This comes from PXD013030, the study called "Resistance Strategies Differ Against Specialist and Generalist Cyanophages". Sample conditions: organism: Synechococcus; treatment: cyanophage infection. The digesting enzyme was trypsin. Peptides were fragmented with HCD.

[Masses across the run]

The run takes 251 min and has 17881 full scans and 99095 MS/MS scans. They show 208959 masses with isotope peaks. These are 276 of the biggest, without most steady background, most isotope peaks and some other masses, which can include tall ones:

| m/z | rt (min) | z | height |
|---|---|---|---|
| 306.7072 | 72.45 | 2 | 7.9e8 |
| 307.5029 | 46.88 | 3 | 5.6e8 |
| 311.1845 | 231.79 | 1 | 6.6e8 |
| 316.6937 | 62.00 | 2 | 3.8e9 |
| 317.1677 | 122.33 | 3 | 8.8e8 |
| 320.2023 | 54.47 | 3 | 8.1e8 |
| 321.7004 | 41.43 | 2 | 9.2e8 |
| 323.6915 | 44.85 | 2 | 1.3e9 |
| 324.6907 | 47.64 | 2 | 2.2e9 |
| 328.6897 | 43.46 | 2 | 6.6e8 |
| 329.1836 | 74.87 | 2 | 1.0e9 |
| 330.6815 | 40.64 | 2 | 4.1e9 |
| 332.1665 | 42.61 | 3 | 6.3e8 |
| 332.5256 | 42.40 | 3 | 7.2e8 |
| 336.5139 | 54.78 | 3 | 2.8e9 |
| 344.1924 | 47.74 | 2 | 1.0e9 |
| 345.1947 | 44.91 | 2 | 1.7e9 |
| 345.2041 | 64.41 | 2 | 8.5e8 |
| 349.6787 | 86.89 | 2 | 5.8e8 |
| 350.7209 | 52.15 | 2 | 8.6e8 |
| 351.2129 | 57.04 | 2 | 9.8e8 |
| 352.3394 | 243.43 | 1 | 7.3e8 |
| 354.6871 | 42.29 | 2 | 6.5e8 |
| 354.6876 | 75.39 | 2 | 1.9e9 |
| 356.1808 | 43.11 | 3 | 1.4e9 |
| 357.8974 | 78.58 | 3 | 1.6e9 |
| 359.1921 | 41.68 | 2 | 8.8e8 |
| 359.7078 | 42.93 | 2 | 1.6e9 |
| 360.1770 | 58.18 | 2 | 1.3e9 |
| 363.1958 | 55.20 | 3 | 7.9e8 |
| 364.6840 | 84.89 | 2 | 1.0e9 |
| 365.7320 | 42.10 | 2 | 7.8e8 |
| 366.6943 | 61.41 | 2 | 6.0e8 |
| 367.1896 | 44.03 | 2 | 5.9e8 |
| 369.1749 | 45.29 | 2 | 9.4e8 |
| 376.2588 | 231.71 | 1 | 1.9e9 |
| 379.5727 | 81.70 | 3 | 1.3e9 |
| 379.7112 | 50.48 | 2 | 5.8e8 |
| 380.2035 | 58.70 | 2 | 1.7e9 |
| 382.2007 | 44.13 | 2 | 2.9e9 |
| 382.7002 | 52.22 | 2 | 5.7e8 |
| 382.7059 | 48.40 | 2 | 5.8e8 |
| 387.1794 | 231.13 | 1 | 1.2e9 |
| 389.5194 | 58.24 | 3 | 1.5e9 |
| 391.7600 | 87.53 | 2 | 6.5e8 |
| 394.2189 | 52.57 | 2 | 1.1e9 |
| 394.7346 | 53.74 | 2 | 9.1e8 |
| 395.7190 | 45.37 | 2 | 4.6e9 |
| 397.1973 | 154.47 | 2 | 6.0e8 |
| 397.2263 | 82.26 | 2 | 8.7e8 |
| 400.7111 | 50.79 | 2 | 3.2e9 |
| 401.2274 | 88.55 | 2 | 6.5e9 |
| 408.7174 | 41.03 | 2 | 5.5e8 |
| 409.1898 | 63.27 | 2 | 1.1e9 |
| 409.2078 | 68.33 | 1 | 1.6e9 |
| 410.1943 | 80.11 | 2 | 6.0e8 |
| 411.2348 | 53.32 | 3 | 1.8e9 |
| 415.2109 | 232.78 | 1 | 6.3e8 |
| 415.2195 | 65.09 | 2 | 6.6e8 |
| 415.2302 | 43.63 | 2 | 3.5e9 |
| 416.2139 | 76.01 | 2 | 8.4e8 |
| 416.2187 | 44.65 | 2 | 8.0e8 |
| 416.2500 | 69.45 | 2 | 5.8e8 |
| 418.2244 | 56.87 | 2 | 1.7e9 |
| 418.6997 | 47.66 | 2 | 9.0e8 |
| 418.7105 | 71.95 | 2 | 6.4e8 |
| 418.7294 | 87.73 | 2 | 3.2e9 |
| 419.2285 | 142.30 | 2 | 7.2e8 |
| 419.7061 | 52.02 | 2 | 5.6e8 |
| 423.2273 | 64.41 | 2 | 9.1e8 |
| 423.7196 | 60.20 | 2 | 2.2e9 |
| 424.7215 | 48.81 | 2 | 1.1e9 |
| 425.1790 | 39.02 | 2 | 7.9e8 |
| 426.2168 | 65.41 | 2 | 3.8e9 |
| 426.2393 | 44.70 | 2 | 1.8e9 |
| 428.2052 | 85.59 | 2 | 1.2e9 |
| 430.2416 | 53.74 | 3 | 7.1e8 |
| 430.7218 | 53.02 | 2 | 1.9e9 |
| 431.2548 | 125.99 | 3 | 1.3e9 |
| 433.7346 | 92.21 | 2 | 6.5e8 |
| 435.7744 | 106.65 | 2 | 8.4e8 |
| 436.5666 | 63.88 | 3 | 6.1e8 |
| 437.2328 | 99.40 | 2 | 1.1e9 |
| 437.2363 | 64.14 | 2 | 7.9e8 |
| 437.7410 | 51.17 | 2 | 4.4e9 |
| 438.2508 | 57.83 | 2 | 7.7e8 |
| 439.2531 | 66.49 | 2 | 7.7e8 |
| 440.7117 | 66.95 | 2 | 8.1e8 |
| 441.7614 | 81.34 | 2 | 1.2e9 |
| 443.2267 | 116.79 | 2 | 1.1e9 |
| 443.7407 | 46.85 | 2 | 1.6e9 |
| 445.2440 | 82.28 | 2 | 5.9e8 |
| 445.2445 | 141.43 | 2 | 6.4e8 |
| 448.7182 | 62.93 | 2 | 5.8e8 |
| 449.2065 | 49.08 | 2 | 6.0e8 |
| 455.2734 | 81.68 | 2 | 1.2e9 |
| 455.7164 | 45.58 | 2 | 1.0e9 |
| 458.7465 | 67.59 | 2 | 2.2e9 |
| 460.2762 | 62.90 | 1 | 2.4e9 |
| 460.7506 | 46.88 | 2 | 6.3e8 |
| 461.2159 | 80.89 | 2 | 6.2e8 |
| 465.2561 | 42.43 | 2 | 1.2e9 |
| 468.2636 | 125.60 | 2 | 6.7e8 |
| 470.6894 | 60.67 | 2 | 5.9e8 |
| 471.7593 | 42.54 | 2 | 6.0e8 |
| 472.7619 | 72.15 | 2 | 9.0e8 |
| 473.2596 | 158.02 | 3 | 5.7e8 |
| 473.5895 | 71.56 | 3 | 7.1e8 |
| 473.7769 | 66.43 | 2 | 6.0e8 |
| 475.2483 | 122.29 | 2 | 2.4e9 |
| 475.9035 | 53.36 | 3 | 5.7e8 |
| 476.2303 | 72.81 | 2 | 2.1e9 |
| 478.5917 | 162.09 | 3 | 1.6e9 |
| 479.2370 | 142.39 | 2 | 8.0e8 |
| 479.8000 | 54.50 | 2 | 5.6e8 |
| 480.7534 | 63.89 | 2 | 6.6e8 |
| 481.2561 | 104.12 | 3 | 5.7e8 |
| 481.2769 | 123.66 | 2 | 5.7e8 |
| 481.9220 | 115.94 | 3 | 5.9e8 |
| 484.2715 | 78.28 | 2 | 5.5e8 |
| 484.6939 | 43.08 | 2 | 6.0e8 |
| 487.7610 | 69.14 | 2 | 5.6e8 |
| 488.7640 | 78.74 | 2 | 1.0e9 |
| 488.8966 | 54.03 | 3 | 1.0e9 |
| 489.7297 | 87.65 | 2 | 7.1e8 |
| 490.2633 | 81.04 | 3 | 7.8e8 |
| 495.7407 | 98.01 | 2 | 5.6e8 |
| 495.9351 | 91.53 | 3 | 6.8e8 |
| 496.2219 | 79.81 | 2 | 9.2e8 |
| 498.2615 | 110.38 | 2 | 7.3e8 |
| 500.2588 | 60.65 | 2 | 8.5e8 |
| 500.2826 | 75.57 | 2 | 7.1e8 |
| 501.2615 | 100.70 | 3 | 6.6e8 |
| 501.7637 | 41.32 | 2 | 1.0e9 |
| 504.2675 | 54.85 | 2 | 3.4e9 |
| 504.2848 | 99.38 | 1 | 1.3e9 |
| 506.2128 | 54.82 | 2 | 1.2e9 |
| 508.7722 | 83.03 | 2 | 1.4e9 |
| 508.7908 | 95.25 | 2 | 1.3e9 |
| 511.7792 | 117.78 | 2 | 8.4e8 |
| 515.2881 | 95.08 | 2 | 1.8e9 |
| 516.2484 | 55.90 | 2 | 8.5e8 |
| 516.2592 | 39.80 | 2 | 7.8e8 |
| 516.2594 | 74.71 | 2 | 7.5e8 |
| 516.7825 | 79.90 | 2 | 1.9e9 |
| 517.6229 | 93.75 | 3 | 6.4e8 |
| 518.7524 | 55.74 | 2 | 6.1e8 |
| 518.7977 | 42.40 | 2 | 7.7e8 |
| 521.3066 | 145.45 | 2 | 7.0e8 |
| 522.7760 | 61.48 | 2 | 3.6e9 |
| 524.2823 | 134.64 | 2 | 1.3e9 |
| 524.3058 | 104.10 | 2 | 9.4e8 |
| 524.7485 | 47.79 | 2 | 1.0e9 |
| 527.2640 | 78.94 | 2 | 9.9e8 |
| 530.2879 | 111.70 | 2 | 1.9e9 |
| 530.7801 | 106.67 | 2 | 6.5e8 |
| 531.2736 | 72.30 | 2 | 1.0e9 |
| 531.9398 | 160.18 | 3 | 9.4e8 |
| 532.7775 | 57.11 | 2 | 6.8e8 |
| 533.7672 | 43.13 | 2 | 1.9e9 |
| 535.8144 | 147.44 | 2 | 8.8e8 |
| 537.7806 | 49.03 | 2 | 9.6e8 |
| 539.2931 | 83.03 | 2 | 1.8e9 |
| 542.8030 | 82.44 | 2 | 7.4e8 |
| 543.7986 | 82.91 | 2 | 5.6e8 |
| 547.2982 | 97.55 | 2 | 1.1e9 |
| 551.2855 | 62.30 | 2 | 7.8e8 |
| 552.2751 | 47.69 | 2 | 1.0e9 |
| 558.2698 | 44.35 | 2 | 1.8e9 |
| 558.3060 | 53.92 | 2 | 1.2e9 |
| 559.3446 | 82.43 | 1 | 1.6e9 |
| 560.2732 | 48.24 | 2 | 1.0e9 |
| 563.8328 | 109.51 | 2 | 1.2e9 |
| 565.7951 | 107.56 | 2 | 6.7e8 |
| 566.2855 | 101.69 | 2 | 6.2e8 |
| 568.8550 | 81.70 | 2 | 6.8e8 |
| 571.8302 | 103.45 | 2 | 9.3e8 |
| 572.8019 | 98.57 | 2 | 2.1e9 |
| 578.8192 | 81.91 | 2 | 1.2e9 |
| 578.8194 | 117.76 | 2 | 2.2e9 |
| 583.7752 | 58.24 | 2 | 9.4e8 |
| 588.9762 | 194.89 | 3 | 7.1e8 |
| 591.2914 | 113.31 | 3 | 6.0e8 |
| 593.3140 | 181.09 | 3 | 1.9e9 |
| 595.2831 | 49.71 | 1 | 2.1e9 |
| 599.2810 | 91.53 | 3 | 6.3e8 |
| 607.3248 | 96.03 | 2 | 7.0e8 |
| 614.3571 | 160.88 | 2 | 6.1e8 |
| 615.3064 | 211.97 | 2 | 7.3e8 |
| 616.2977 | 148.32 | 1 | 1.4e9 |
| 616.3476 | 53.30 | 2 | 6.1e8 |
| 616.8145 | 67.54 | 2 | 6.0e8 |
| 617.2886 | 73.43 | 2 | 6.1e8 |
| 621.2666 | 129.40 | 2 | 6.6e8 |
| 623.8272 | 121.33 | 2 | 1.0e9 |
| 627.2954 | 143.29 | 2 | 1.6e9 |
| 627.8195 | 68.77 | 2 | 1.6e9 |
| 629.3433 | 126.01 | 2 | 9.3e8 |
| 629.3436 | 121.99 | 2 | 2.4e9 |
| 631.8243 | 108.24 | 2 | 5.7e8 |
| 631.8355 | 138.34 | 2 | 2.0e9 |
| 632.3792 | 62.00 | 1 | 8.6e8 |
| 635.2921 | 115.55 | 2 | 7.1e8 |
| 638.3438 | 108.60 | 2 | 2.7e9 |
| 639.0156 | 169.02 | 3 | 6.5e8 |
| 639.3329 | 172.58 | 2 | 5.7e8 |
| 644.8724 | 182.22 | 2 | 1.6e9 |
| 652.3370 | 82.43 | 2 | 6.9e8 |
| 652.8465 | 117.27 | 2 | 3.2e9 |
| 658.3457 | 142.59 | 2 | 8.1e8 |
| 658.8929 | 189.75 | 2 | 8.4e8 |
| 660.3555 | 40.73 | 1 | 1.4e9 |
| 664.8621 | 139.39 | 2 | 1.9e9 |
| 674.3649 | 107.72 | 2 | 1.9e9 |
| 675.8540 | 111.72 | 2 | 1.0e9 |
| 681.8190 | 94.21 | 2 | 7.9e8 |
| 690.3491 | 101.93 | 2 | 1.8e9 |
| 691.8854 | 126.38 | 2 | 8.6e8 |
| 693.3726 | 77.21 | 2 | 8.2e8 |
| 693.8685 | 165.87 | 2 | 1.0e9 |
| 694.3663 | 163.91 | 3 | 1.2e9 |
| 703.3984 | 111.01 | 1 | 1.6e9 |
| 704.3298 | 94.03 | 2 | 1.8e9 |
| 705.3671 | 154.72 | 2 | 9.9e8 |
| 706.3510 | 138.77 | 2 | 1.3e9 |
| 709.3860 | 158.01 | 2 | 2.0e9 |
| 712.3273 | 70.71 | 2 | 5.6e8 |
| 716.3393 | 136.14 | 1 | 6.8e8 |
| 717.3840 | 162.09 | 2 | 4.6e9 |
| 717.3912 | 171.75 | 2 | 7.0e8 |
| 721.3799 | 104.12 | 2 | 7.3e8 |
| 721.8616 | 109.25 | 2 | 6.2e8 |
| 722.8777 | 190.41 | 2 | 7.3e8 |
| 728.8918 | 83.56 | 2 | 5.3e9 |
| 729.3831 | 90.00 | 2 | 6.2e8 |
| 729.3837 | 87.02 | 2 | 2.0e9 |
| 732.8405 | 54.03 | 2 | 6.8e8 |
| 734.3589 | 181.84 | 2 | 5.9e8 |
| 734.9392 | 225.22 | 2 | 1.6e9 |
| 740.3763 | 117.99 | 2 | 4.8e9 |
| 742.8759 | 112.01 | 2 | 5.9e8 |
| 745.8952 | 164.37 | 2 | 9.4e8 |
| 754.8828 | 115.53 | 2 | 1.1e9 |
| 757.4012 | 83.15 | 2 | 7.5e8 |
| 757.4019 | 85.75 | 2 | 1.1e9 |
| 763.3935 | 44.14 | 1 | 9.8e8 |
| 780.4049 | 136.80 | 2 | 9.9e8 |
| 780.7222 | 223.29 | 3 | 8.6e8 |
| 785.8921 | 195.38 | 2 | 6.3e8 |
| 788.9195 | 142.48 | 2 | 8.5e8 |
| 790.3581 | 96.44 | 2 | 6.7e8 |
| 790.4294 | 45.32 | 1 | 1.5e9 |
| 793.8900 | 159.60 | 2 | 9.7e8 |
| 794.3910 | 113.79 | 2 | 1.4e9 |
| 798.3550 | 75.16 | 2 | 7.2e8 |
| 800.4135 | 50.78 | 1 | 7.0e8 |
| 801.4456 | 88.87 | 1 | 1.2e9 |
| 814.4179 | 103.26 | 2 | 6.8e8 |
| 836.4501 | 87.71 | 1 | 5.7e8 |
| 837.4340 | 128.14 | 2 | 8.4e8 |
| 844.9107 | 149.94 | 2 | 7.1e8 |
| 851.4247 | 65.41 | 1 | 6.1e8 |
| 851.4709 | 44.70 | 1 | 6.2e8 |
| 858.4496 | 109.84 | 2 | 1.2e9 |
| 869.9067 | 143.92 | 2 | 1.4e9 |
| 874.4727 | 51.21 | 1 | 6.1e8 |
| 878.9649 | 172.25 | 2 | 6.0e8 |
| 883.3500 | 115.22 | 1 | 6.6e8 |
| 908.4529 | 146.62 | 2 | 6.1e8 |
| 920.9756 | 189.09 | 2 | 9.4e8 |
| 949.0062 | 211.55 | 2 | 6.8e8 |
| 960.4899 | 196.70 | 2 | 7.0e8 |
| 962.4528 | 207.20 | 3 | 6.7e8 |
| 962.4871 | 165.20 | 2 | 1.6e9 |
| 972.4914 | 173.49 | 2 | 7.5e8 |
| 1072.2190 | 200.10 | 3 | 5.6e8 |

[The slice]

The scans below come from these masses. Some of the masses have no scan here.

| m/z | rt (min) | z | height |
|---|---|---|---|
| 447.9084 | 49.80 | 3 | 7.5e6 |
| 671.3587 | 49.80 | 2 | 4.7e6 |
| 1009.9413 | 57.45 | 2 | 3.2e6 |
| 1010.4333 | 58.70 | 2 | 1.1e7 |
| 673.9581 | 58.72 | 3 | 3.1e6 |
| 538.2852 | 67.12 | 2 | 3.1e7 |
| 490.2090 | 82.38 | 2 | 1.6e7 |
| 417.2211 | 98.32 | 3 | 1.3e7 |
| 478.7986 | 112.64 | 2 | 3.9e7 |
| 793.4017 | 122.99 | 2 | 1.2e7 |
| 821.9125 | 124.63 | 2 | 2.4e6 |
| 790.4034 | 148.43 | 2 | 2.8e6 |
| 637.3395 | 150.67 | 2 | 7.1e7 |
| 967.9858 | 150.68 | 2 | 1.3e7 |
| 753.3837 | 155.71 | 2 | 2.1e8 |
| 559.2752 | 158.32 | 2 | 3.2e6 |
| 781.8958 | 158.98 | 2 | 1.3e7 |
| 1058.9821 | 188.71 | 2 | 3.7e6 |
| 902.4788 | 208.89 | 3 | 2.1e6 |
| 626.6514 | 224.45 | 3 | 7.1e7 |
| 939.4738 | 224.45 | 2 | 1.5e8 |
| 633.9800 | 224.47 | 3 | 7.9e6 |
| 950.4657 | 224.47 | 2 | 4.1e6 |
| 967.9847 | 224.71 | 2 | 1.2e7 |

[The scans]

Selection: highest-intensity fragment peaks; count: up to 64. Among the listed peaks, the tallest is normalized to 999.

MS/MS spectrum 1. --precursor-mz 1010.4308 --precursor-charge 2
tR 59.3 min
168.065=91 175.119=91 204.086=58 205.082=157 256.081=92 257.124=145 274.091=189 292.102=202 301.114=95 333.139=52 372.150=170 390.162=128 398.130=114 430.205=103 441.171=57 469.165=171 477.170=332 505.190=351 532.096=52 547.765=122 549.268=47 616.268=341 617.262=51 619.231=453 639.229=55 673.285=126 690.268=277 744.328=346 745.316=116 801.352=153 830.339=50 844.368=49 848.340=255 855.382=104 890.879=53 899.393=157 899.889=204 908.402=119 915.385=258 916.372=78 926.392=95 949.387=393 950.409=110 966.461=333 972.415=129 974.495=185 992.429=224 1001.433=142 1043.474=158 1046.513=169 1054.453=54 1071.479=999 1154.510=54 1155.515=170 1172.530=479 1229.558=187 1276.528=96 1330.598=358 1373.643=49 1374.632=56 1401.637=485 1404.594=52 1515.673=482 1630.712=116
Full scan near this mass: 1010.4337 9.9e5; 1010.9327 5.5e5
Putative peptide: TDGRGEGAGNGVTGTANN[Deamidated]GGAAD (prob. 0.99)
Annotation:
205.08 y2
333.14 y4
390.16 y5
505.19 y6
619.23 y7
690.27 y8
848.34 y10
949.39 y11
1276.53 y15
1404.59 y17
430.21 b4
616.27 b6
673.29 b7
744.33 b8
801.35 b9
915.39 b10
972.42 b11
1071.48 b12
1172.53 b13
1229.56 b14
1330.60 b15
1401.64 b16
1515.67 b17
1630.71 b18
844.37 b19 2+
908.40 b21 2+
372.15 y5-H2O
830.34 y10-H2O
1054.45 b12-NH3
1154.51 b13-H2O
1155.52 b13-NH3
899.39 b21-H2O 2+
899.89 b21-NH3 2+
1373.64 a16
1001.43 prec-H2O 2+
257.12 GGAA internal
301.11 ANN[Deamidated] internal

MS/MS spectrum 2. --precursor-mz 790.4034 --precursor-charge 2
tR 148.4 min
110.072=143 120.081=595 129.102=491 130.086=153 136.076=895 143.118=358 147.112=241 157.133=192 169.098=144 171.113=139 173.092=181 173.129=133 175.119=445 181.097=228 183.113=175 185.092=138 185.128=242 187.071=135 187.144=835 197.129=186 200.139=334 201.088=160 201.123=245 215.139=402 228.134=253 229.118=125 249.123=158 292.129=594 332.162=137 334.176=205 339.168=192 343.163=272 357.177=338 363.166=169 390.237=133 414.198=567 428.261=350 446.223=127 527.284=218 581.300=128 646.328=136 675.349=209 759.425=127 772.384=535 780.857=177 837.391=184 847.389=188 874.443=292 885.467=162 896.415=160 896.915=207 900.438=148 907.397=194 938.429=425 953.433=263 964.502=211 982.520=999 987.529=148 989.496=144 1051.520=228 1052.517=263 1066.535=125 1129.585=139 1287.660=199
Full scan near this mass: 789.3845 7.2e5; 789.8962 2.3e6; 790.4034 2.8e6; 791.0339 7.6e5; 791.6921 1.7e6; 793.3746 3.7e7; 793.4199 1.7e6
Putative peptide: VTAELLGYEAETAGR (prob. 0.90)
Annotation:
175.12 y1
896.42 y8
953.43 y9
201.12 b2
581.30 y11-H2O 2+
183.11 b2-H2O
173.13 a2
136.08 Imm-Y

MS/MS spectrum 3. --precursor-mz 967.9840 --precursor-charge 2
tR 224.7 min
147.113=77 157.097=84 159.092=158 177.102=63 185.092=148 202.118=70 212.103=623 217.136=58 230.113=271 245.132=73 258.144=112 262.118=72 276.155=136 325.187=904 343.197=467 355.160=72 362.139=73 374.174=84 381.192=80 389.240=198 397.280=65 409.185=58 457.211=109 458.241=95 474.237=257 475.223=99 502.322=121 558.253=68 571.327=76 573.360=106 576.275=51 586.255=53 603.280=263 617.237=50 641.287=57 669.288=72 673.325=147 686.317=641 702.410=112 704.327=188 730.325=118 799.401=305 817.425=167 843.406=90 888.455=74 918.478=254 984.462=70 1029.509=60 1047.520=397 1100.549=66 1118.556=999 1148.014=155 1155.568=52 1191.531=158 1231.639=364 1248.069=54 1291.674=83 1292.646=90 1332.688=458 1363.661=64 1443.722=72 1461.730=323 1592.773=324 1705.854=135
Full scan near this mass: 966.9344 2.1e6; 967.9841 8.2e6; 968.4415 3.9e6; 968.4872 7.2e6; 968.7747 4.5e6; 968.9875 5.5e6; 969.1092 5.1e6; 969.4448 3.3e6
Putative peptide: [Carbamidomethyl]-ATLMETIAETDEALIEK (prob. 0.65)
Annotation:
147.11 y1
276.16 y2
389.24 y3
502.32 y4
573.36 y5
702.41 y6
918.48 y8
1047.52 y9
1231.64 y11
1332.69 y12
1461.73 y13
1592.77 y14
1705.85 y15
230.11 b2
343.20 b3
474.24 b4
603.28 b5
704.33 b6
888.46 b8
258.14 y2-H2O
1029.51 y9-H2O
1443.72 y13-H2O
212.10 b2-H2O
325.19 b3-H2O
686.32 b6-H2O
799.40 b7-H2O
202.12 a2
217.14 LM-CO internal
245.13 LM internal
362.14 MET internal
374.17 LME internal
475.22 TLME internal

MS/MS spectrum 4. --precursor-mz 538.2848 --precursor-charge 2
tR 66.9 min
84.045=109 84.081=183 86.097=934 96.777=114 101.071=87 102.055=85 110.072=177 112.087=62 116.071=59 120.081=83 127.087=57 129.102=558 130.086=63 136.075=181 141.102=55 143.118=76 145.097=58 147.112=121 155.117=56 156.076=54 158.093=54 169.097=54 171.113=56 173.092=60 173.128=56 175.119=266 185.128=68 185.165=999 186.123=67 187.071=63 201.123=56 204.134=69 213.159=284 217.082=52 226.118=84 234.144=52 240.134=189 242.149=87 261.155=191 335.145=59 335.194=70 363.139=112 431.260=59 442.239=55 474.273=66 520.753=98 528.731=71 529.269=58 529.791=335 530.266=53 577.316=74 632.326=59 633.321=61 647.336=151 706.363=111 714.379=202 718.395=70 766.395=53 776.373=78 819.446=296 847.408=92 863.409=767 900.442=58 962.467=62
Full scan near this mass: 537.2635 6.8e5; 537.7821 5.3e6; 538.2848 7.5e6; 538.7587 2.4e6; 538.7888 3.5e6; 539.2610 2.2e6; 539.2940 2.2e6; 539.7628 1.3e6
Putative peptide: LVSESEGLNK (prob. 0.99)
Annotation:
147.11 y1
261.16 y2
431.26 y4
647.34 y6
776.37 y7
863.41 y8
213.16 b2
129.10 y1-H2O
130.09 y1-NH3
185.17 a2
143.12 GL-CO internal
171.11 GL internal
187.07 EG internal
217.08 SE internal
84.05 Imm-E-H2O
84.08 Imm-K-NH3
86.10 Imm-L/I
102.06 Imm-E

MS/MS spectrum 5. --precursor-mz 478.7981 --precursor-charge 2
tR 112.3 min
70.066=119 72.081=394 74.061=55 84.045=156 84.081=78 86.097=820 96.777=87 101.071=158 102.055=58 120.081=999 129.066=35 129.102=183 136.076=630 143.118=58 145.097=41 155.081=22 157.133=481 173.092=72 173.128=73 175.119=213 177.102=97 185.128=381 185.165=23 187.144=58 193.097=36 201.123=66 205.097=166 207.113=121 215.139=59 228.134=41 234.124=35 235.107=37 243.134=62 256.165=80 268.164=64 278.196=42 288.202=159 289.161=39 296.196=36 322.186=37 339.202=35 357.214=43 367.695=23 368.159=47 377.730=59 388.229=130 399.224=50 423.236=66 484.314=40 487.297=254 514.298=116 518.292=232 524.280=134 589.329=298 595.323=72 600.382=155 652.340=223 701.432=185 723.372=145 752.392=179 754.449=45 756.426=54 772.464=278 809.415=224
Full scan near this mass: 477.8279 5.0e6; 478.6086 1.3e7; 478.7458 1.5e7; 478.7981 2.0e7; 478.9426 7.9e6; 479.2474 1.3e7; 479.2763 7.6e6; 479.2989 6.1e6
Putative peptide: ALATLVVNR (prob. 0.99)
Annotation:
175.12 y1
289.16 y2
388.23 y3
487.30 y4
600.38 y5
701.43 y6
772.46 y7
185.13 b2
256.17 b3
357.21 b4
754.45 y7-H2O
377.73 y7-H2O 2+
339.20 b4-H2O
157.13 a2
72.08 Imm-V
74.06 Imm-T
86.10 Imm-L/I

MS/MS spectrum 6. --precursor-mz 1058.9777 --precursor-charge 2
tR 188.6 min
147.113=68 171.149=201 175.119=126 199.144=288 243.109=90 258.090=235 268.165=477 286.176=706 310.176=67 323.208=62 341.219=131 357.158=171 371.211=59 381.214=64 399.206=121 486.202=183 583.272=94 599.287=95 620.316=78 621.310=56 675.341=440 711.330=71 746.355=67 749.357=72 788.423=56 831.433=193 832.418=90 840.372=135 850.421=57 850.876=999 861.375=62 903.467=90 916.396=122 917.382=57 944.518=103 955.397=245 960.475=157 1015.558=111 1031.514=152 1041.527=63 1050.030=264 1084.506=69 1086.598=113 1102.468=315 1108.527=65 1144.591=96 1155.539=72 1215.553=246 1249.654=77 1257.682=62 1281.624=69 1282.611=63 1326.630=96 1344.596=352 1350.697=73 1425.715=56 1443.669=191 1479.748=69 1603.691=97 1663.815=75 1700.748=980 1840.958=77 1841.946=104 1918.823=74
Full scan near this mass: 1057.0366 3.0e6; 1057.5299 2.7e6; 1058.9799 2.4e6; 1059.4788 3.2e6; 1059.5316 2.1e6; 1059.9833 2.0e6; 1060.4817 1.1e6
Putative peptide: VVSMPC[Carbamidomethyl]VELFDEQSDAYK (prob. 0.99)
Annotation:
147.11 y1
310.18 y2
381.21 y3
583.27 y5
711.33 y6
840.37 y7
955.40 y8
1102.47 y9
1215.55 y10
1344.60 y11
1443.67 y12
1603.69 y13
1700.75 y14
850.88 y14 2+
916.40 y15 2+
1918.82 y16
199.14 b2
286.18 b3
268.17 b3-H2O
399.21 b4-H2O
171.15 a2
258.09 PC[Carbamidomethyl] internal
357.16 PC[Carbamidomethyl]V internal
486.20 PC[Carbamidomethyl]VE internal
599.29 PC[Carbamidomethyl]VEL internal
746.36 PC[Carbamidomethyl]VELF internal

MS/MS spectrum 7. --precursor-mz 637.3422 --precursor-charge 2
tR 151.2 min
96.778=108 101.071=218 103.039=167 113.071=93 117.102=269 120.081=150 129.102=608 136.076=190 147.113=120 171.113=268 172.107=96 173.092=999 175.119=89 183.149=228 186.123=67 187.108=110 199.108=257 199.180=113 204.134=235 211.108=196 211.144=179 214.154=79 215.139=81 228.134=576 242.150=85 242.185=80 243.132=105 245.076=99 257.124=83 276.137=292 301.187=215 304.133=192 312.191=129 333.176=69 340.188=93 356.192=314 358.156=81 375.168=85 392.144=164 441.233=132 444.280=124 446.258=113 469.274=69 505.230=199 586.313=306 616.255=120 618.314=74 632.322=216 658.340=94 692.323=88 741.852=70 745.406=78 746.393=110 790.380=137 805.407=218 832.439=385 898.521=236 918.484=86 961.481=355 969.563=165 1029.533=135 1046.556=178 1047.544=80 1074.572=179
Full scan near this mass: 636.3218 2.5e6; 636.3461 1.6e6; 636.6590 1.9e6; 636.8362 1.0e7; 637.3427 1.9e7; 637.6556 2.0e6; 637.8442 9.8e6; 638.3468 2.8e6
Putative peptide: VQQLFDELKPG (prob. 0.99)
Annotation:
173.09 y2
301.19 y3
658.34 y6
805.41 y7
918.48 y8
1046.56 y9
228.13 b2
356.19 b3
469.27 b4
1029.53 y9-NH3
211.11 b2-NH3
392.14 FDE internal
505.23 LFDE internal
101.07 Imm-Q
120.08 Imm-F

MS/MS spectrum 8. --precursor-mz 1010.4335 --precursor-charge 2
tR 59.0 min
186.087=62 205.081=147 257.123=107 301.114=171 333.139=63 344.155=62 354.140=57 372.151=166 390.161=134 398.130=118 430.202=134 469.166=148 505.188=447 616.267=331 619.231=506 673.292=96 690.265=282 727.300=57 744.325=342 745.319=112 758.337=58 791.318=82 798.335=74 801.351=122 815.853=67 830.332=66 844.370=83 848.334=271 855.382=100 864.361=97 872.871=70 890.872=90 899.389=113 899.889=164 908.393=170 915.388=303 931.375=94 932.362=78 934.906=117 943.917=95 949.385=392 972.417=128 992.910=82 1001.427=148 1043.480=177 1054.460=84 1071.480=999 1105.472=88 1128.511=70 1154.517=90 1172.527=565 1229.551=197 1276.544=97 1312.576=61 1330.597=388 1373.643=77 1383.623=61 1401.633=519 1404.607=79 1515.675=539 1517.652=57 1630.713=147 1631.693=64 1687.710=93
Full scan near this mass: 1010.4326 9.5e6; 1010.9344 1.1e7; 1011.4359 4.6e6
The same precursor as scan 1 and at about the same time. Shared peaks include scan 1's y5, y6, y7, y8, y10, y11, y15 and y17.
Putative peptide: TDGRGEGAGNGVTGTANN[Deamidated]GGAAD (prob. 0.99)
Annotation:
205.08 y2
333.14 y4
390.16 y5
505.19 y6
619.23 y7
690.27 y8
791.32 y9
848.33 y10
949.39 y11
1105.47 y13
1276.54 y15
1404.61 y17
430.20 b4
616.27 b6
673.29 b7
744.33 b8
801.35 b9
915.39 b10
972.42 b11
1071.48 b12
1172.53 b13
1229.55 b14
1330.60 b15
1401.63 b16
1515.68 b17
758.34 b17 2+
1630.71 b18
815.85 b18 2+
1687.71 b19
844.37 b19 2+
872.87 b20 2+
908.39 b21 2+
943.92 b22 2+
372.15 y5-H2O
830.33 y10-H2O
931.38 y11-H2O
932.36 y11-NH3
727.30 b8-NH3
1054.46 b12-NH3
1154.52 b13-H2O
1312.58 b15-H2O
1383.62 b16-H2O
864.36 b20-NH3 2+
899.39 b21-H2O 2+
899.89 b21-NH3 2+
934.91 b22-H2O 2+
1043.48 a12
1373.64 a16
1001.43 prec-H2O 2+
186.09 AN internal
257.12 GGAA internal
301.11 ANN[Deamidated] internal
344.16 GTAN internal

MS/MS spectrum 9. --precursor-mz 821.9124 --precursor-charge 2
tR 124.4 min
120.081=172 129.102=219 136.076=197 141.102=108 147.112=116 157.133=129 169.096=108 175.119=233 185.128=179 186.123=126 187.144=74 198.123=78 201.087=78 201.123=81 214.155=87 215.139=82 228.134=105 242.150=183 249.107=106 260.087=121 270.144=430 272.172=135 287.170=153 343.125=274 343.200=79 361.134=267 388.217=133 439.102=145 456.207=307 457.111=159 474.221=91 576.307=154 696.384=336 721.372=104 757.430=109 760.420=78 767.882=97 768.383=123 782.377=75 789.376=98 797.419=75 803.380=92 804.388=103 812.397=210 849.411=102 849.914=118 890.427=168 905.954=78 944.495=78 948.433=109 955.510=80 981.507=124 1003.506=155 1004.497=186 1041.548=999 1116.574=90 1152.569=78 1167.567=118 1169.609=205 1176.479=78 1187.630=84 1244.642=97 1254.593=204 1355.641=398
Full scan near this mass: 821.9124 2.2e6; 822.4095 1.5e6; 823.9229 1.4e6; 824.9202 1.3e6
Putative peptide: [Carbamidomethyl]-SDTIQPFTPGGAPAAR (prob. 0.60) / SD[Carbamidomethyl]TIQPFTPGGAPAAR (prob. 0.10)
Annotation, taking the likeliest candidate:
175.12 y1
696.38 y8
797.42 y9
944.50 y10
1041.55 y11
1169.61 y12
260.09 b2
361.13 b3
474.22 b4
1152.57 y12-NH3
576.31 y12-H2O 2+
343.13 b3-H2O
456.21 b4-H2O
343.20 TIQ internal
120.08 Imm-F

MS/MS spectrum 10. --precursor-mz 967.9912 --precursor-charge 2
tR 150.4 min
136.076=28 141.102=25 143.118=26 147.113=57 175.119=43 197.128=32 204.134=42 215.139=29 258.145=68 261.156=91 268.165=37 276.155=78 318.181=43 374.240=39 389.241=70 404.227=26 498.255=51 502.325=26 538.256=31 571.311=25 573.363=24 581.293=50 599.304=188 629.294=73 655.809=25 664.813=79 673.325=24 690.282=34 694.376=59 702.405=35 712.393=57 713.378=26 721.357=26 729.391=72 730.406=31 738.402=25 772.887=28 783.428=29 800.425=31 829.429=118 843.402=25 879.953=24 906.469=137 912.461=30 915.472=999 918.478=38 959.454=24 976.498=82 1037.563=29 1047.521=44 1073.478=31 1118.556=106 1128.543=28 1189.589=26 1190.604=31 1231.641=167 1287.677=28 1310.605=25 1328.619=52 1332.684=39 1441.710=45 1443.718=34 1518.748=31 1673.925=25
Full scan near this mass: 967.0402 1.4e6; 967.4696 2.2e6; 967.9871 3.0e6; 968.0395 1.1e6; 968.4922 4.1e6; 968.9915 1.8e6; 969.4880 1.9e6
Putative peptide: ATLM[Carbamidomethyl]ETIAETDEALIEK (prob. 0.25) / [Carbamidomethyl]-ATLMETIAETDEALIEK (prob. 0.10) / ATLME[Carbamidomethyl]TIAETDEALIEK (prob. 0.05)
Annotation, taking the likeliest candidate:
147.11 y1
276.16 y2
389.24 y3
502.33 y4
573.36 y5
702.41 y6
918.48 y8
1047.52 y9
1231.64 y11
1332.68 y12
258.15 y2-H2O
1443.72 y13-H2O
268.17 b3-H2O

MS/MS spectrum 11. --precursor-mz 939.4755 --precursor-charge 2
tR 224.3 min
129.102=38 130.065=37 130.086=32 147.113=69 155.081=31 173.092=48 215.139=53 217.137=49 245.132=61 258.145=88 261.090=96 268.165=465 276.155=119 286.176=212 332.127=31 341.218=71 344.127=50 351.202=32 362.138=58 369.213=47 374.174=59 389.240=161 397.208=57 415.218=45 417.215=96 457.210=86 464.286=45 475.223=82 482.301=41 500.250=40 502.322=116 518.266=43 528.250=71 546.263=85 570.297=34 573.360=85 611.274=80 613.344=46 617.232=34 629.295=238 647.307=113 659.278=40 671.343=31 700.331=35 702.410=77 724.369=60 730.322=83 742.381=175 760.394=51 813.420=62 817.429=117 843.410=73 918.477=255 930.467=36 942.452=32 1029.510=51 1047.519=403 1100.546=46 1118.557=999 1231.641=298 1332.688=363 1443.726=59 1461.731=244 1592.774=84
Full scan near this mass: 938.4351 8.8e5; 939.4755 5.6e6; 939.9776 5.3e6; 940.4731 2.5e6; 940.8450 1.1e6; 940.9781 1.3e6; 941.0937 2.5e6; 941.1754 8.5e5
Putative peptide: ATLMETIAETDEALIEK (prob. 0.99)
Annotation:
147.11 y1
276.16 y2
389.24 y3
502.32 y4
573.36 y5
817.43 y7
918.48 y8
1047.52 y9
1118.56 y10
1231.64 y11
1332.69 y12
1461.73 y13
1592.77 y14
173.09 b2
286.18 b3
417.22 b4
546.26 b5
647.31 b6
760.39 b7
129.10 y1-H2O
130.09 y1-NH3
258.15 y2-H2O
1029.51 y9-H2O
1100.55 y10-H2O
1443.73 y13-H2O
155.08 b2-H2O
268.17 b3-H2O
528.25 b5-H2O
629.30 b6-H2O
742.38 b7-H2O
813.42 b8-H2O
942.45 b9-H2O
518.27 a5
930.47 prec-H2O 2+
215.14 TL internal
217.14 LM-CO internal
245.13 LM internal
261.09 ME internal
344.13 MET-H2O internal
362.14 MET internal
374.17 LME internal
415.22 ETIA internal
475.22 TLME internal

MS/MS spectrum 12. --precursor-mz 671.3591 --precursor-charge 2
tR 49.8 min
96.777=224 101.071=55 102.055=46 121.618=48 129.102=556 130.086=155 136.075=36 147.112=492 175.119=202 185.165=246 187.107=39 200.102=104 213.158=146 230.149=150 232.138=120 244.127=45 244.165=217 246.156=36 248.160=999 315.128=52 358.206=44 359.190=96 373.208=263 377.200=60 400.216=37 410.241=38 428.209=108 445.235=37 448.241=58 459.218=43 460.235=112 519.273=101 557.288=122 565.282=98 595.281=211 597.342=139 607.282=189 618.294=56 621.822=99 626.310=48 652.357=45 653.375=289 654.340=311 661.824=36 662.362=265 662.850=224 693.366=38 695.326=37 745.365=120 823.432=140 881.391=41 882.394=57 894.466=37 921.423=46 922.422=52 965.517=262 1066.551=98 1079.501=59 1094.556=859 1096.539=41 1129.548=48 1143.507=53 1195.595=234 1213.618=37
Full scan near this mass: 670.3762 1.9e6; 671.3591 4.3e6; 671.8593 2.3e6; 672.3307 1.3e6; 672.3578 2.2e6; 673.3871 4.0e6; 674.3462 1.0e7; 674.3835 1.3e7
Putative peptide: VLNNRPEAAETK (prob. 0.99)
Annotation:
147.11 y1
248.16 y2
377.20 y3
448.24 y4
519.27 y5
745.37 y7
1129.55 y10
565.28 y10 2+
621.82 y11 2+
213.16 b2
597.34 b5
823.43 b7
894.47 b8
965.52 b9
1094.56 b10
1195.60 b11
129.10 y1-H2O
130.09 y1-NH3
230.15 y2-H2O
359.19 y3-H2O
185.17 a2
1066.55 a10
662.36 prec-H2O 2+
662.85 prec-NH3 2+
102.06 Imm-E

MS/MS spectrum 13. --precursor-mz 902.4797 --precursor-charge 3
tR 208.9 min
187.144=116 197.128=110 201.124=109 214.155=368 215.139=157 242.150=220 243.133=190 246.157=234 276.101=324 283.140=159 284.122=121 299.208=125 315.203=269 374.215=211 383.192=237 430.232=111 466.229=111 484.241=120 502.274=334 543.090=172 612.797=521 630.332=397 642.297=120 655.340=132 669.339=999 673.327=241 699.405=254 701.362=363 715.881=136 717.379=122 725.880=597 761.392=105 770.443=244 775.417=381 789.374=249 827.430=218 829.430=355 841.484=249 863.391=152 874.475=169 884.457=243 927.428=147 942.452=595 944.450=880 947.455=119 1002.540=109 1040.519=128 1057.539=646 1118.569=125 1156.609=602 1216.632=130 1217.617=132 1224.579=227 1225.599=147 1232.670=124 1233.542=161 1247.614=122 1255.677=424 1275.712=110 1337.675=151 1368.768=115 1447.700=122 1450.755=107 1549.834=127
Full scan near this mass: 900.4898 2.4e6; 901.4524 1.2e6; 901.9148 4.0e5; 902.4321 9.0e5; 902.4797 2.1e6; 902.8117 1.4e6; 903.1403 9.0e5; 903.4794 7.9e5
Putative peptide: IK[Carbamidomethyl]QGDEVDPGQLLVVLDQAQQQAR (prob. 0.55) / [Carbamidomethyl]-IKQGDEVDPGQLLVVLDQAQQQAR (prob. 0.10)
Annotation, taking the likeliest candidate:
246.16 y2
374.22 y3
502.27 y4
630.33 y5
829.43 y7
944.45 y8
1057.54 y9
1156.61 y10
1255.68 y11
1368.77 y12
299.21 b2
827.43 b7
942.45 b8
1224.58 b11
612.80 b11 2+
1337.68 b12
669.34 b12 2+
1450.76 b13
725.88 b13 2+
1549.83 b14
775.42 b14 2+
927.43 y8-NH3
1040.52 y9-NH3
214.16 QL-CO internal
242.15 QL internal
283.14 PGQ internal

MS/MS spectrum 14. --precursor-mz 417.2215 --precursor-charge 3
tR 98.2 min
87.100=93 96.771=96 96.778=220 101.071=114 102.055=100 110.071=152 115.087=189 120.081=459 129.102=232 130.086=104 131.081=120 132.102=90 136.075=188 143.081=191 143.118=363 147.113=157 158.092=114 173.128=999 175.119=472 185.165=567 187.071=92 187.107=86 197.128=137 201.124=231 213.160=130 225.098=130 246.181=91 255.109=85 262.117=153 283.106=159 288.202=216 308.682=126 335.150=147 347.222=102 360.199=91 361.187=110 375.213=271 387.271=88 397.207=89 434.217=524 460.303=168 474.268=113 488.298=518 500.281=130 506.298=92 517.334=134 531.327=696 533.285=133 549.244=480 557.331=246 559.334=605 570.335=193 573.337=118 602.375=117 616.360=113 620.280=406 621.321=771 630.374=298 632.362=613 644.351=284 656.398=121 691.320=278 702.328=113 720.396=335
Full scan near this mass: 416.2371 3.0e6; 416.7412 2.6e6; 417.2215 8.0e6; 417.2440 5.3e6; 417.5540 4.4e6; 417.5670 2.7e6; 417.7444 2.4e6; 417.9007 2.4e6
Putative peptide: RAFIAAADVC[Carbamidomethyl]R (prob. 0.99)
Annotation:
175.12 y1
335.15 y2
434.22 y3
549.24 y4
620.28 y5
691.32 y6
375.21 b3
488.30 b4
559.33 b5
630.37 b6
158.09 y1-NH3
347.22 a3
460.30 a4
602.38 a6
120.08 Imm-F

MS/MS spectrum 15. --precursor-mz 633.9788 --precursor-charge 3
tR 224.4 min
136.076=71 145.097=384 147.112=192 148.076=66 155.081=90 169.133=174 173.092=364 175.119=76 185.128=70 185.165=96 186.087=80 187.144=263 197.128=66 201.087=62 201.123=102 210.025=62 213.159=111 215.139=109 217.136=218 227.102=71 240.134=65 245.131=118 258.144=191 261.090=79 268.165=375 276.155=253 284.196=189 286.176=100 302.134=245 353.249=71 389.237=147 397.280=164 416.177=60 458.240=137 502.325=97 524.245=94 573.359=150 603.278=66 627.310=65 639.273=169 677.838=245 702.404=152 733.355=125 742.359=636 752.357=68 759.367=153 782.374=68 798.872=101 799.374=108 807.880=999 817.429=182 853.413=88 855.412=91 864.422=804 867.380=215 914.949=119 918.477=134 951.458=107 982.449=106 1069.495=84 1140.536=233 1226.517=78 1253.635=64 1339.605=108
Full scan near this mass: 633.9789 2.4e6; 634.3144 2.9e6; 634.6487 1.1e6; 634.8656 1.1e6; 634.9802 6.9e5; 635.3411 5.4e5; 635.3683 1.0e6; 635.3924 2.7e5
Relative to scan 11, this peptide measures about 21.98 Da heavier. Recurring here: scan 11's b3, y1, y2, y3, y4, y5, y7 and y8. Shifted by that mass: that scan's y9 to 1069.50, y10 to 1140.54.
Putative peptide: ATLMETIAETDEALIEK + a sodium ion in place of a proton (+21.982 Da) (site open) (prob. 0.90)
Annotation:
147.11 y1
276.16 y2
389.24 y3
502.33 y4
573.36 y5
702.40 y6
817.43 y7
918.48 y8
1069.50 y9
1140.54 y10
627.31 y11 2+
677.84 y12 2+
742.36 y13 2+
807.88 y14 2+
864.42 y15 2+
914.95 y16 2+
173.09 b2
286.18 b3
982.45 b9
258.14 y2-H2O
733.36 y13-H2O 2+
798.87 y14-H2O 2+
799.37 y14-NH3 2+
855.41 y15-H2O 2+
155.08 b2-H2O
268.17 b3-H2O
145.10 a2
185.13 IA internal
187.14 TL-CO internal
197.13 TL-H2O internal
201.09 EA internal
215.14 TL internal
217.14 LM-CO internal
245.13 LM internal
261.09 ME internal

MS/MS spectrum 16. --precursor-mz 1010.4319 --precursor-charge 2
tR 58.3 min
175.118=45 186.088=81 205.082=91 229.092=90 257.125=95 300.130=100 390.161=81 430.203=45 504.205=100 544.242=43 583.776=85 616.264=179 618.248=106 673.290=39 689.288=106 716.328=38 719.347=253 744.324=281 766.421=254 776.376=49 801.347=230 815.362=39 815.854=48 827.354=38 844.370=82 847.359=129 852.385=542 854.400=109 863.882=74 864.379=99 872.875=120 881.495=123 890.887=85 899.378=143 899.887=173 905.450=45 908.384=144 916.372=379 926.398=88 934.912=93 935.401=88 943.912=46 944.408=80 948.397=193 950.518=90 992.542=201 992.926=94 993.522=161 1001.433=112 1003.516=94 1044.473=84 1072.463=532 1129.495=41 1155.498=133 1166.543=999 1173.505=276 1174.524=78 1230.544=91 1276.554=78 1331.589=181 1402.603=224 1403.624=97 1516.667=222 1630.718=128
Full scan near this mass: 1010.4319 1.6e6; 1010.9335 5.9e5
The same precursor as scan 1. A modification may sit on another residue here, which would move the fragments between the two sites. The peaks in common include that scan's b8, b9, b18, b19 2+, b21 2+, y2, y5 and y15.
Putative peptide: TDGRGEGAGN[Deamidated]GVTGTANNGGAAD (prob. 0.99)
Annotation:
205.08 y2
390.16 y5
504.21 y6
618.25 y7
689.29 y8
847.36 y10
948.40 y11
1276.55 y15
430.20 b4
616.26 b6
673.29 b7
744.32 b8
801.35 b9
916.37 b10
1072.46 b12
1173.51 b13
1230.54 b14
1331.59 b15
1402.60 b16
1516.67 b17
1630.72 b18
815.85 b18 2+
844.37 b19 2+
872.88 b20 2+
908.38 b21 2+
943.91 b22 2+
1155.50 b13-H2O
863.88 b20-H2O 2+
899.38 b21-H2O 2+
899.89 b21-NH3 2+
934.91 b22-H2O 2+
935.40 b22-NH3 2+
716.33 a8
1044.47 a12
1001.43 prec-H2O 2+
186.09 AN internal
229.09 NN internal
257.13 GGAA internal
300.13 ANN internal
864.38 b20-H2O 2+ M+1
944.41 b22 2+ M+1

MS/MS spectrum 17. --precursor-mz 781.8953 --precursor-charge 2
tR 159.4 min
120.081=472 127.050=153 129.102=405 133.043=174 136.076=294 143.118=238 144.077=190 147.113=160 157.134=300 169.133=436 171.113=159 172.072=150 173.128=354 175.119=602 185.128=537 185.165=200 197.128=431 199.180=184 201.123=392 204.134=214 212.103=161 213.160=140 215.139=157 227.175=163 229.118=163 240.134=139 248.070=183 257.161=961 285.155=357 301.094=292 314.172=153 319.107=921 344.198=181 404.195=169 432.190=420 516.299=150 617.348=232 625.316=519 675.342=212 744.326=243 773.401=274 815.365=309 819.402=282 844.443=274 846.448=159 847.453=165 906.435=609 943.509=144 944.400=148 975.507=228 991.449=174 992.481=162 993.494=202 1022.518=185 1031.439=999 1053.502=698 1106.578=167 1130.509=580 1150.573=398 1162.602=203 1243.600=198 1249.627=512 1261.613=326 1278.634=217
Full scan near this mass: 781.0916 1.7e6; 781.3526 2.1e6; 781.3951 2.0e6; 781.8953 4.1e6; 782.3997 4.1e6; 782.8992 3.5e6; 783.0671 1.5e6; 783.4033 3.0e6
Putative peptide: [Carbamidomethyl]-NIQGATDLQDFVGK (prob. 0.40)
Annotation:
147.11 y1
204.13 y2
1022.52 y9
1150.57 y11
1278.63 y12
172.07 b1
285.16 b2
129.10 y1-H2O
675.34 y6-H2O
1261.61 y12-NH3
144.08 a1
257.16 a2
120.08 Imm-F

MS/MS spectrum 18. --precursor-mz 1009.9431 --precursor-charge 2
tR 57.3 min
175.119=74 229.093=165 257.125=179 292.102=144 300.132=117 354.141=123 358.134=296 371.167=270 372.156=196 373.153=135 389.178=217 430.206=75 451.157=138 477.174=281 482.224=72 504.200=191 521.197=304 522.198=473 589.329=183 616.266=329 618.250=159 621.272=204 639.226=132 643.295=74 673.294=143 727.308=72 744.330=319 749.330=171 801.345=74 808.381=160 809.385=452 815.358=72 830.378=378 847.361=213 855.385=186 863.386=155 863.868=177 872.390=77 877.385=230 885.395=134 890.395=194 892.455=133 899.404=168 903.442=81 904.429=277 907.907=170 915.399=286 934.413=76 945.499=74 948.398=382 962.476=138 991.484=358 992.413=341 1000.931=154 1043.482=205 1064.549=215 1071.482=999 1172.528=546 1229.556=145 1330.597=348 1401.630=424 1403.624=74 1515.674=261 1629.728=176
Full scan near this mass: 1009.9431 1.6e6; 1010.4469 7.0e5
Against scan 1, the neutral mass is about 0.98 Da lighter. Shared peaks include that scan's b9, b10, b12, b13, b14, b15, b16 and b17. Shifted by that mass, divided by the ion's charge: that scan's b18 to 1629.73, b21 2+ to 907.91, y7 to 618.25, y10 to 847.36, y11 to 948.40.
Putative peptide: TDGRGEGAGNGVTGTANNGGAAD (prob. 0.99)
Annotation:
504.20 y6
618.25 y7
847.36 y10
948.40 y11
1403.62 y17
430.21 b4
616.27 b6
673.29 b7
744.33 b8
801.35 b9
915.40 b10
1071.48 b12
1172.53 b13
1229.56 b14
1330.60 b15
1401.63 b16
1515.67 b17
1629.73 b18
815.36 b18 2+
872.39 b20 2+
907.91 b21 2+
372.16 y5-H2O
727.31 b8-NH3
749.33 b17-H2O 2+
863.39 b20-H2O 2+
863.87 b20-NH3 2+
899.40 b21-NH3 2+
934.41 b22-H2O 2+
1000.93 prec-H2O 2+
229.09 NN internal
257.13 GGAA internal
300.13 ANN internal

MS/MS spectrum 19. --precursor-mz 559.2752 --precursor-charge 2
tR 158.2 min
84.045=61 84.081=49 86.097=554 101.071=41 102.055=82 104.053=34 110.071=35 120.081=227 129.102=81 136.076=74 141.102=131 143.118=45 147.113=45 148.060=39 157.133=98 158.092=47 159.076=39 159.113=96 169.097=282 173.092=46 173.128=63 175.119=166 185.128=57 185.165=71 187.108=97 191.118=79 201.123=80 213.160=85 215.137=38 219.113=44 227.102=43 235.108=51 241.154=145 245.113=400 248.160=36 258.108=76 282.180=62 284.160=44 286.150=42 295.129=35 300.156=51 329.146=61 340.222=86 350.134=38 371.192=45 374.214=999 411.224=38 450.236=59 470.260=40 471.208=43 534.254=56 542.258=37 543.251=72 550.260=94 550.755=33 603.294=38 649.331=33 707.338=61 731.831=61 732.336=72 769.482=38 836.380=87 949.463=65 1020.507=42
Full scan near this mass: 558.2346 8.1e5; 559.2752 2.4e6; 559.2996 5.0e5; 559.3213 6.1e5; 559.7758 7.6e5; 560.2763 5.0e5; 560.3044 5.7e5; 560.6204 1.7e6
Putative peptide: PAIEAADAMTK (prob. 0.90)
Annotation:
147.11 y1
248.16 y2
450.24 y4
707.34 y7
836.38 y8
949.46 y9
1020.51 y10
169.10 b2
282.18 b3
411.22 b4
129.10 y1-H2O
141.10 a2
258.11 AAD internal
329.15 AADA internal
84.05 Imm-E-H2O
84.08 Imm-K-NH3
86.10 Imm-L/I
102.06 Imm-E
104.05 Imm-M

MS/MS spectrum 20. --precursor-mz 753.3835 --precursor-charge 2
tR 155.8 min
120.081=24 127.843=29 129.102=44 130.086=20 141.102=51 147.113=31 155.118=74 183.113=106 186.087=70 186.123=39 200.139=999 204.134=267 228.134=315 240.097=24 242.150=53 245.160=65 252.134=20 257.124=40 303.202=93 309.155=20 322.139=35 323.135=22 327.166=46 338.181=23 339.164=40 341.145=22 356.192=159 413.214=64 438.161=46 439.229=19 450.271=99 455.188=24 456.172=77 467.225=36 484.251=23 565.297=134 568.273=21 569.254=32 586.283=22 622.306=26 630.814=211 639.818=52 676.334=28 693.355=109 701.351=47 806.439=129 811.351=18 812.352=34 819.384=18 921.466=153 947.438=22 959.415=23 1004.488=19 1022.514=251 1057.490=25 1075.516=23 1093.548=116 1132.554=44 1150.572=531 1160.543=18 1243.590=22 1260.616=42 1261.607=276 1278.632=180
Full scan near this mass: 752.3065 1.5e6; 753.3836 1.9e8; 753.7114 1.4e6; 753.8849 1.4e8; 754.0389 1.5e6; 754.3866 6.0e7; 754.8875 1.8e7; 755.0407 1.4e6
Putative peptide: NIQGATDLQDFVGK (prob. 0.99)
Annotation:
147.11 y1
204.13 y2
303.20 y3
450.27 y4
565.30 y5
693.36 y6
806.44 y7
921.47 y8
1022.51 y9
1093.55 y10
1150.57 y11
1278.63 y12
639.82 y12 2+
228.13 b2
356.19 b3
413.21 b4
484.25 b5
129.10 y1-H2O
130.09 y1-NH3
186.12 y2-H2O
676.33 y6-NH3
1132.55 y11-H2O
1260.62 y12-H2O
1261.61 y12-NH3
630.81 y12-H2O 2+
338.18 b3-H2O
339.16 b3-NH3
467.23 b5-NH3
568.27 b6-NH3
200.14 a2
186.09 QG internal
242.15 IQ internal
257.12 QGA internal
120.08 Imm-F

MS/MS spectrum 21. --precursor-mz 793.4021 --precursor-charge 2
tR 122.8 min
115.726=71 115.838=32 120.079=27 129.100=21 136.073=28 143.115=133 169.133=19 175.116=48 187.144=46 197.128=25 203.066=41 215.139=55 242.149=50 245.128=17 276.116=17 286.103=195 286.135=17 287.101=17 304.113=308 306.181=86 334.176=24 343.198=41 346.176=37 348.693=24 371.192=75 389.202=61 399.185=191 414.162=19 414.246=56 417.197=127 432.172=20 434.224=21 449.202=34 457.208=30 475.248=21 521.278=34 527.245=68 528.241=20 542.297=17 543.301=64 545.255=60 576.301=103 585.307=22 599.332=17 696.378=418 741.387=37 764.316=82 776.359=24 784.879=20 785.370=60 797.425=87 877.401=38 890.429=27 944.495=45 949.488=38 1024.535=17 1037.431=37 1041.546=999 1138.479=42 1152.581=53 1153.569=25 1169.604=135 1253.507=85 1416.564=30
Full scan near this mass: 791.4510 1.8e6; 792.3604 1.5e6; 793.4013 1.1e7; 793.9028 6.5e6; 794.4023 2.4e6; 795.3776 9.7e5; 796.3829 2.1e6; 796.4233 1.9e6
Putative peptide: SDTIQPFTPGGAPAAR (prob. 0.99)
Annotation:
175.12 y1
414.25 y4
696.38 y8
348.69 y8 2+
797.43 y9
944.50 y10
1041.55 y11
521.28 y11 2+
1169.60 y12
585.31 y12 2+
203.07 b2
304.11 b3
417.20 b4
545.26 b5
890.43 b8
1152.58 y12-NH3
576.30 y12-H2O 2+
286.10 b3-H2O
399.19 b4-H2O
527.25 b5-H2O
276.12 a3
389.20 a4
187.14 TI-CO internal
197.13 TI-H2O internal
215.14 TI internal
242.15 IQ internal
245.13 PF internal
343.20 TIQ internal
346.18 PFT internal
120.08 Imm-F

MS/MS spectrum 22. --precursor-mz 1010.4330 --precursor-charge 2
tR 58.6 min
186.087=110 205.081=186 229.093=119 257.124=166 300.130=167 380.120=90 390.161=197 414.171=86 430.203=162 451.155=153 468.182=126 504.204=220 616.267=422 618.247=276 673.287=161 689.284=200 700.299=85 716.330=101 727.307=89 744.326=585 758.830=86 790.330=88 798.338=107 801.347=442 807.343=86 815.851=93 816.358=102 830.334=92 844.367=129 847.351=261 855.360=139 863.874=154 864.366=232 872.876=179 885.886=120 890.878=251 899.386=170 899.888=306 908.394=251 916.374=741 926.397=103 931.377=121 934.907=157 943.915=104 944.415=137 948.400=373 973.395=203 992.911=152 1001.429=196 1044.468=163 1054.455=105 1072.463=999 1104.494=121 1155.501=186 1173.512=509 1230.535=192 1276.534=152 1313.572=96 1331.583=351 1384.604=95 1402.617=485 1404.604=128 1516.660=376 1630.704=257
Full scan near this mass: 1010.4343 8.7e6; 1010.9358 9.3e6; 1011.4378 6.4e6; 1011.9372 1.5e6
The same precursor as scan 8 and at about the same time. A modification may sit on another residue here, which would move the fragments between the two sites. Recurring here: that scan's b19 2+, b20 2+, b21 2+, b22 2+, y2, y5, y15 and y17.
Putative peptide: TDGRGEGAGN[Deamidated]GVTGTANNGGAAD (prob. 0.99)
Annotation:
205.08 y2
390.16 y5
504.20 y6
618.25 y7
689.28 y8
790.33 y9
847.35 y10
948.40 y11
1104.49 y13
1276.53 y15
1404.60 y17
430.20 b4
616.27 b6
673.29 b7
744.33 b8
801.35 b9
916.37 b10
973.40 b11
1072.46 b12
1173.51 b13
1230.54 b14
1331.58 b15
1402.62 b16
1516.66 b17
758.83 b17 2+
1630.70 b18
815.85 b18 2+
844.37 b19 2+
872.88 b20 2+
908.39 b21 2+
943.92 b22 2+
931.38 y11-NH3
1054.46 b12-H2O
1155.50 b13-H2O
1313.57 b15-H2O
1384.60 b16-H2O
807.34 b18-NH3 2+
863.87 b20-H2O 2+
864.37 b20-NH3 2+
899.39 b21-H2O 2+
899.89 b21-NH3 2+
934.91 b22-H2O 2+
716.33 a8
1044.47 a12
1001.43 prec-H2O 2+
186.09 AN internal
229.09 NN internal
257.12 GGAA internal
300.13 ANN internal
816.36 b18 2+ M+1
944.42 b22 2+ M+1

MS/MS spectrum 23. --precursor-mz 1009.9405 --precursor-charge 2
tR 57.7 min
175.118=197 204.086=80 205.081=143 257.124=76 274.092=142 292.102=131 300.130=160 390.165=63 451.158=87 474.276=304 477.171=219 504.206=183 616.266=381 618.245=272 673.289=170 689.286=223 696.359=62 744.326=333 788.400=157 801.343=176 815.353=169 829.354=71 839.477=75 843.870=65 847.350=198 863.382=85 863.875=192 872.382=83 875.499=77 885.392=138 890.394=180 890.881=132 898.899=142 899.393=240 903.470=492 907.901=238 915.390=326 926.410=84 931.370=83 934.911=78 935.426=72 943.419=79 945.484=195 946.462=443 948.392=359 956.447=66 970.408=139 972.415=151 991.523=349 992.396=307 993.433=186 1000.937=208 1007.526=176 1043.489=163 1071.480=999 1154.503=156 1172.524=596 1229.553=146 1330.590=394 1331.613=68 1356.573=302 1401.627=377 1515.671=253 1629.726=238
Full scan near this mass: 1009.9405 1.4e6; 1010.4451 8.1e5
The same precursor as scan 18 and at about the same time. Recurring here: scan 18's b18, b18 2+, b20 2+, b21 2+, y6, y7, y10 and y11.
Putative peptide: TDGRGEGAGNGVTGTANNGGAAD (prob. 0.99)
Annotation:
205.08 y2
390.17 y5
504.21 y6
618.25 y7
689.29 y8
847.35 y10
948.39 y11
616.27 b6
673.29 b7
744.33 b8
801.34 b9
915.39 b10
972.42 b11
1071.48 b12
1172.52 b13
1229.55 b14
1330.59 b15
1401.63 b16
1515.67 b17
1629.73 b18
815.35 b18 2+
843.87 b19 2+
872.38 b20 2+
907.90 b21 2+
943.42 b22 2+
931.37 y11-NH3
1154.50 b13-H2O
863.38 b20-H2O 2+
863.88 b20-NH3 2+
898.90 b21-H2O 2+
899.39 b21-NH3 2+
934.91 b22-NH3 2+
1043.49 a12
1000.94 prec-H2O 2+
257.12 GGAA internal
300.13 ANN internal

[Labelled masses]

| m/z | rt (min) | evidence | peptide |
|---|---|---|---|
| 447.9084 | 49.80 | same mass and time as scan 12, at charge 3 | VLNNRPEAAETK |
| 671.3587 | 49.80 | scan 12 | VLNNRPEAAETK |
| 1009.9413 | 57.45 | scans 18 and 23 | TDGRGEGAGNGVTGTANNGGAAD |
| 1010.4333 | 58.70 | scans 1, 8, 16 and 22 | TDGRGEGAGNGVTGTANN[Deamidated]GGAAD |
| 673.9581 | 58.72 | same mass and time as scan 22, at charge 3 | TDGRGEGAGN[Deamidated]GVTGTANNGGAAD |
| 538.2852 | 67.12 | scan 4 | LVSESEGLNK |
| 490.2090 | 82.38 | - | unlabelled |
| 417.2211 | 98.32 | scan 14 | RAFIAAADVC[Carbamidomethyl]R |
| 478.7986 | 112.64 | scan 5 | ALATLVVNR |
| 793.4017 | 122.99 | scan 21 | SDTIQPFTPGGAPAAR |
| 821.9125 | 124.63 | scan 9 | [Carbamidomethyl]-SDTIQPFTPGGAPAAR (uncertain) |
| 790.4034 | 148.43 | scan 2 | VTAELLGYEAETAGR |
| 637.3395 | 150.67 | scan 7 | VQQLFDELKPG |
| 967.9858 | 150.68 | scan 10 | ATLM[Carbamidomethyl]ETIAETDEALIEK (only a guess) |
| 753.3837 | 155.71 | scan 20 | NIQGATDLQDFVGK |
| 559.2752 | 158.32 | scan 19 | PAIEAADAMTK |
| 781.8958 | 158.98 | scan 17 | [Carbamidomethyl]-NIQGATDLQDFVGK (only a guess) |
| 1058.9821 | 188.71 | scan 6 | VVSMPC[Carbamidomethyl]VELFDEQSDAYK |
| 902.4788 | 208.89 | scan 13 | IK[Carbamidomethyl]QGDEVDPGQLLVVLDQAQQQAR (uncertain) |
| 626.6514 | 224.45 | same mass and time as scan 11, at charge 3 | ATLMETIAETDEALIEK |
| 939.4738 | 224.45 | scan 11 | ATLMETIAETDEALIEK |
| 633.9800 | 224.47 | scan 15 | ATLMETIAETDEALIEK with a sodium ion in place of a proton (+21.982 Da); the site is not settled |
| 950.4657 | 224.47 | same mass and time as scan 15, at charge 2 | ATLMETIAETDEALIEK with a sodium ion in place of a proton (+21.982 Da); the site is not settled |
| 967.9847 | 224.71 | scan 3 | [Carbamidomethyl]-ATLMETIAETDEALIEK (uncertain) |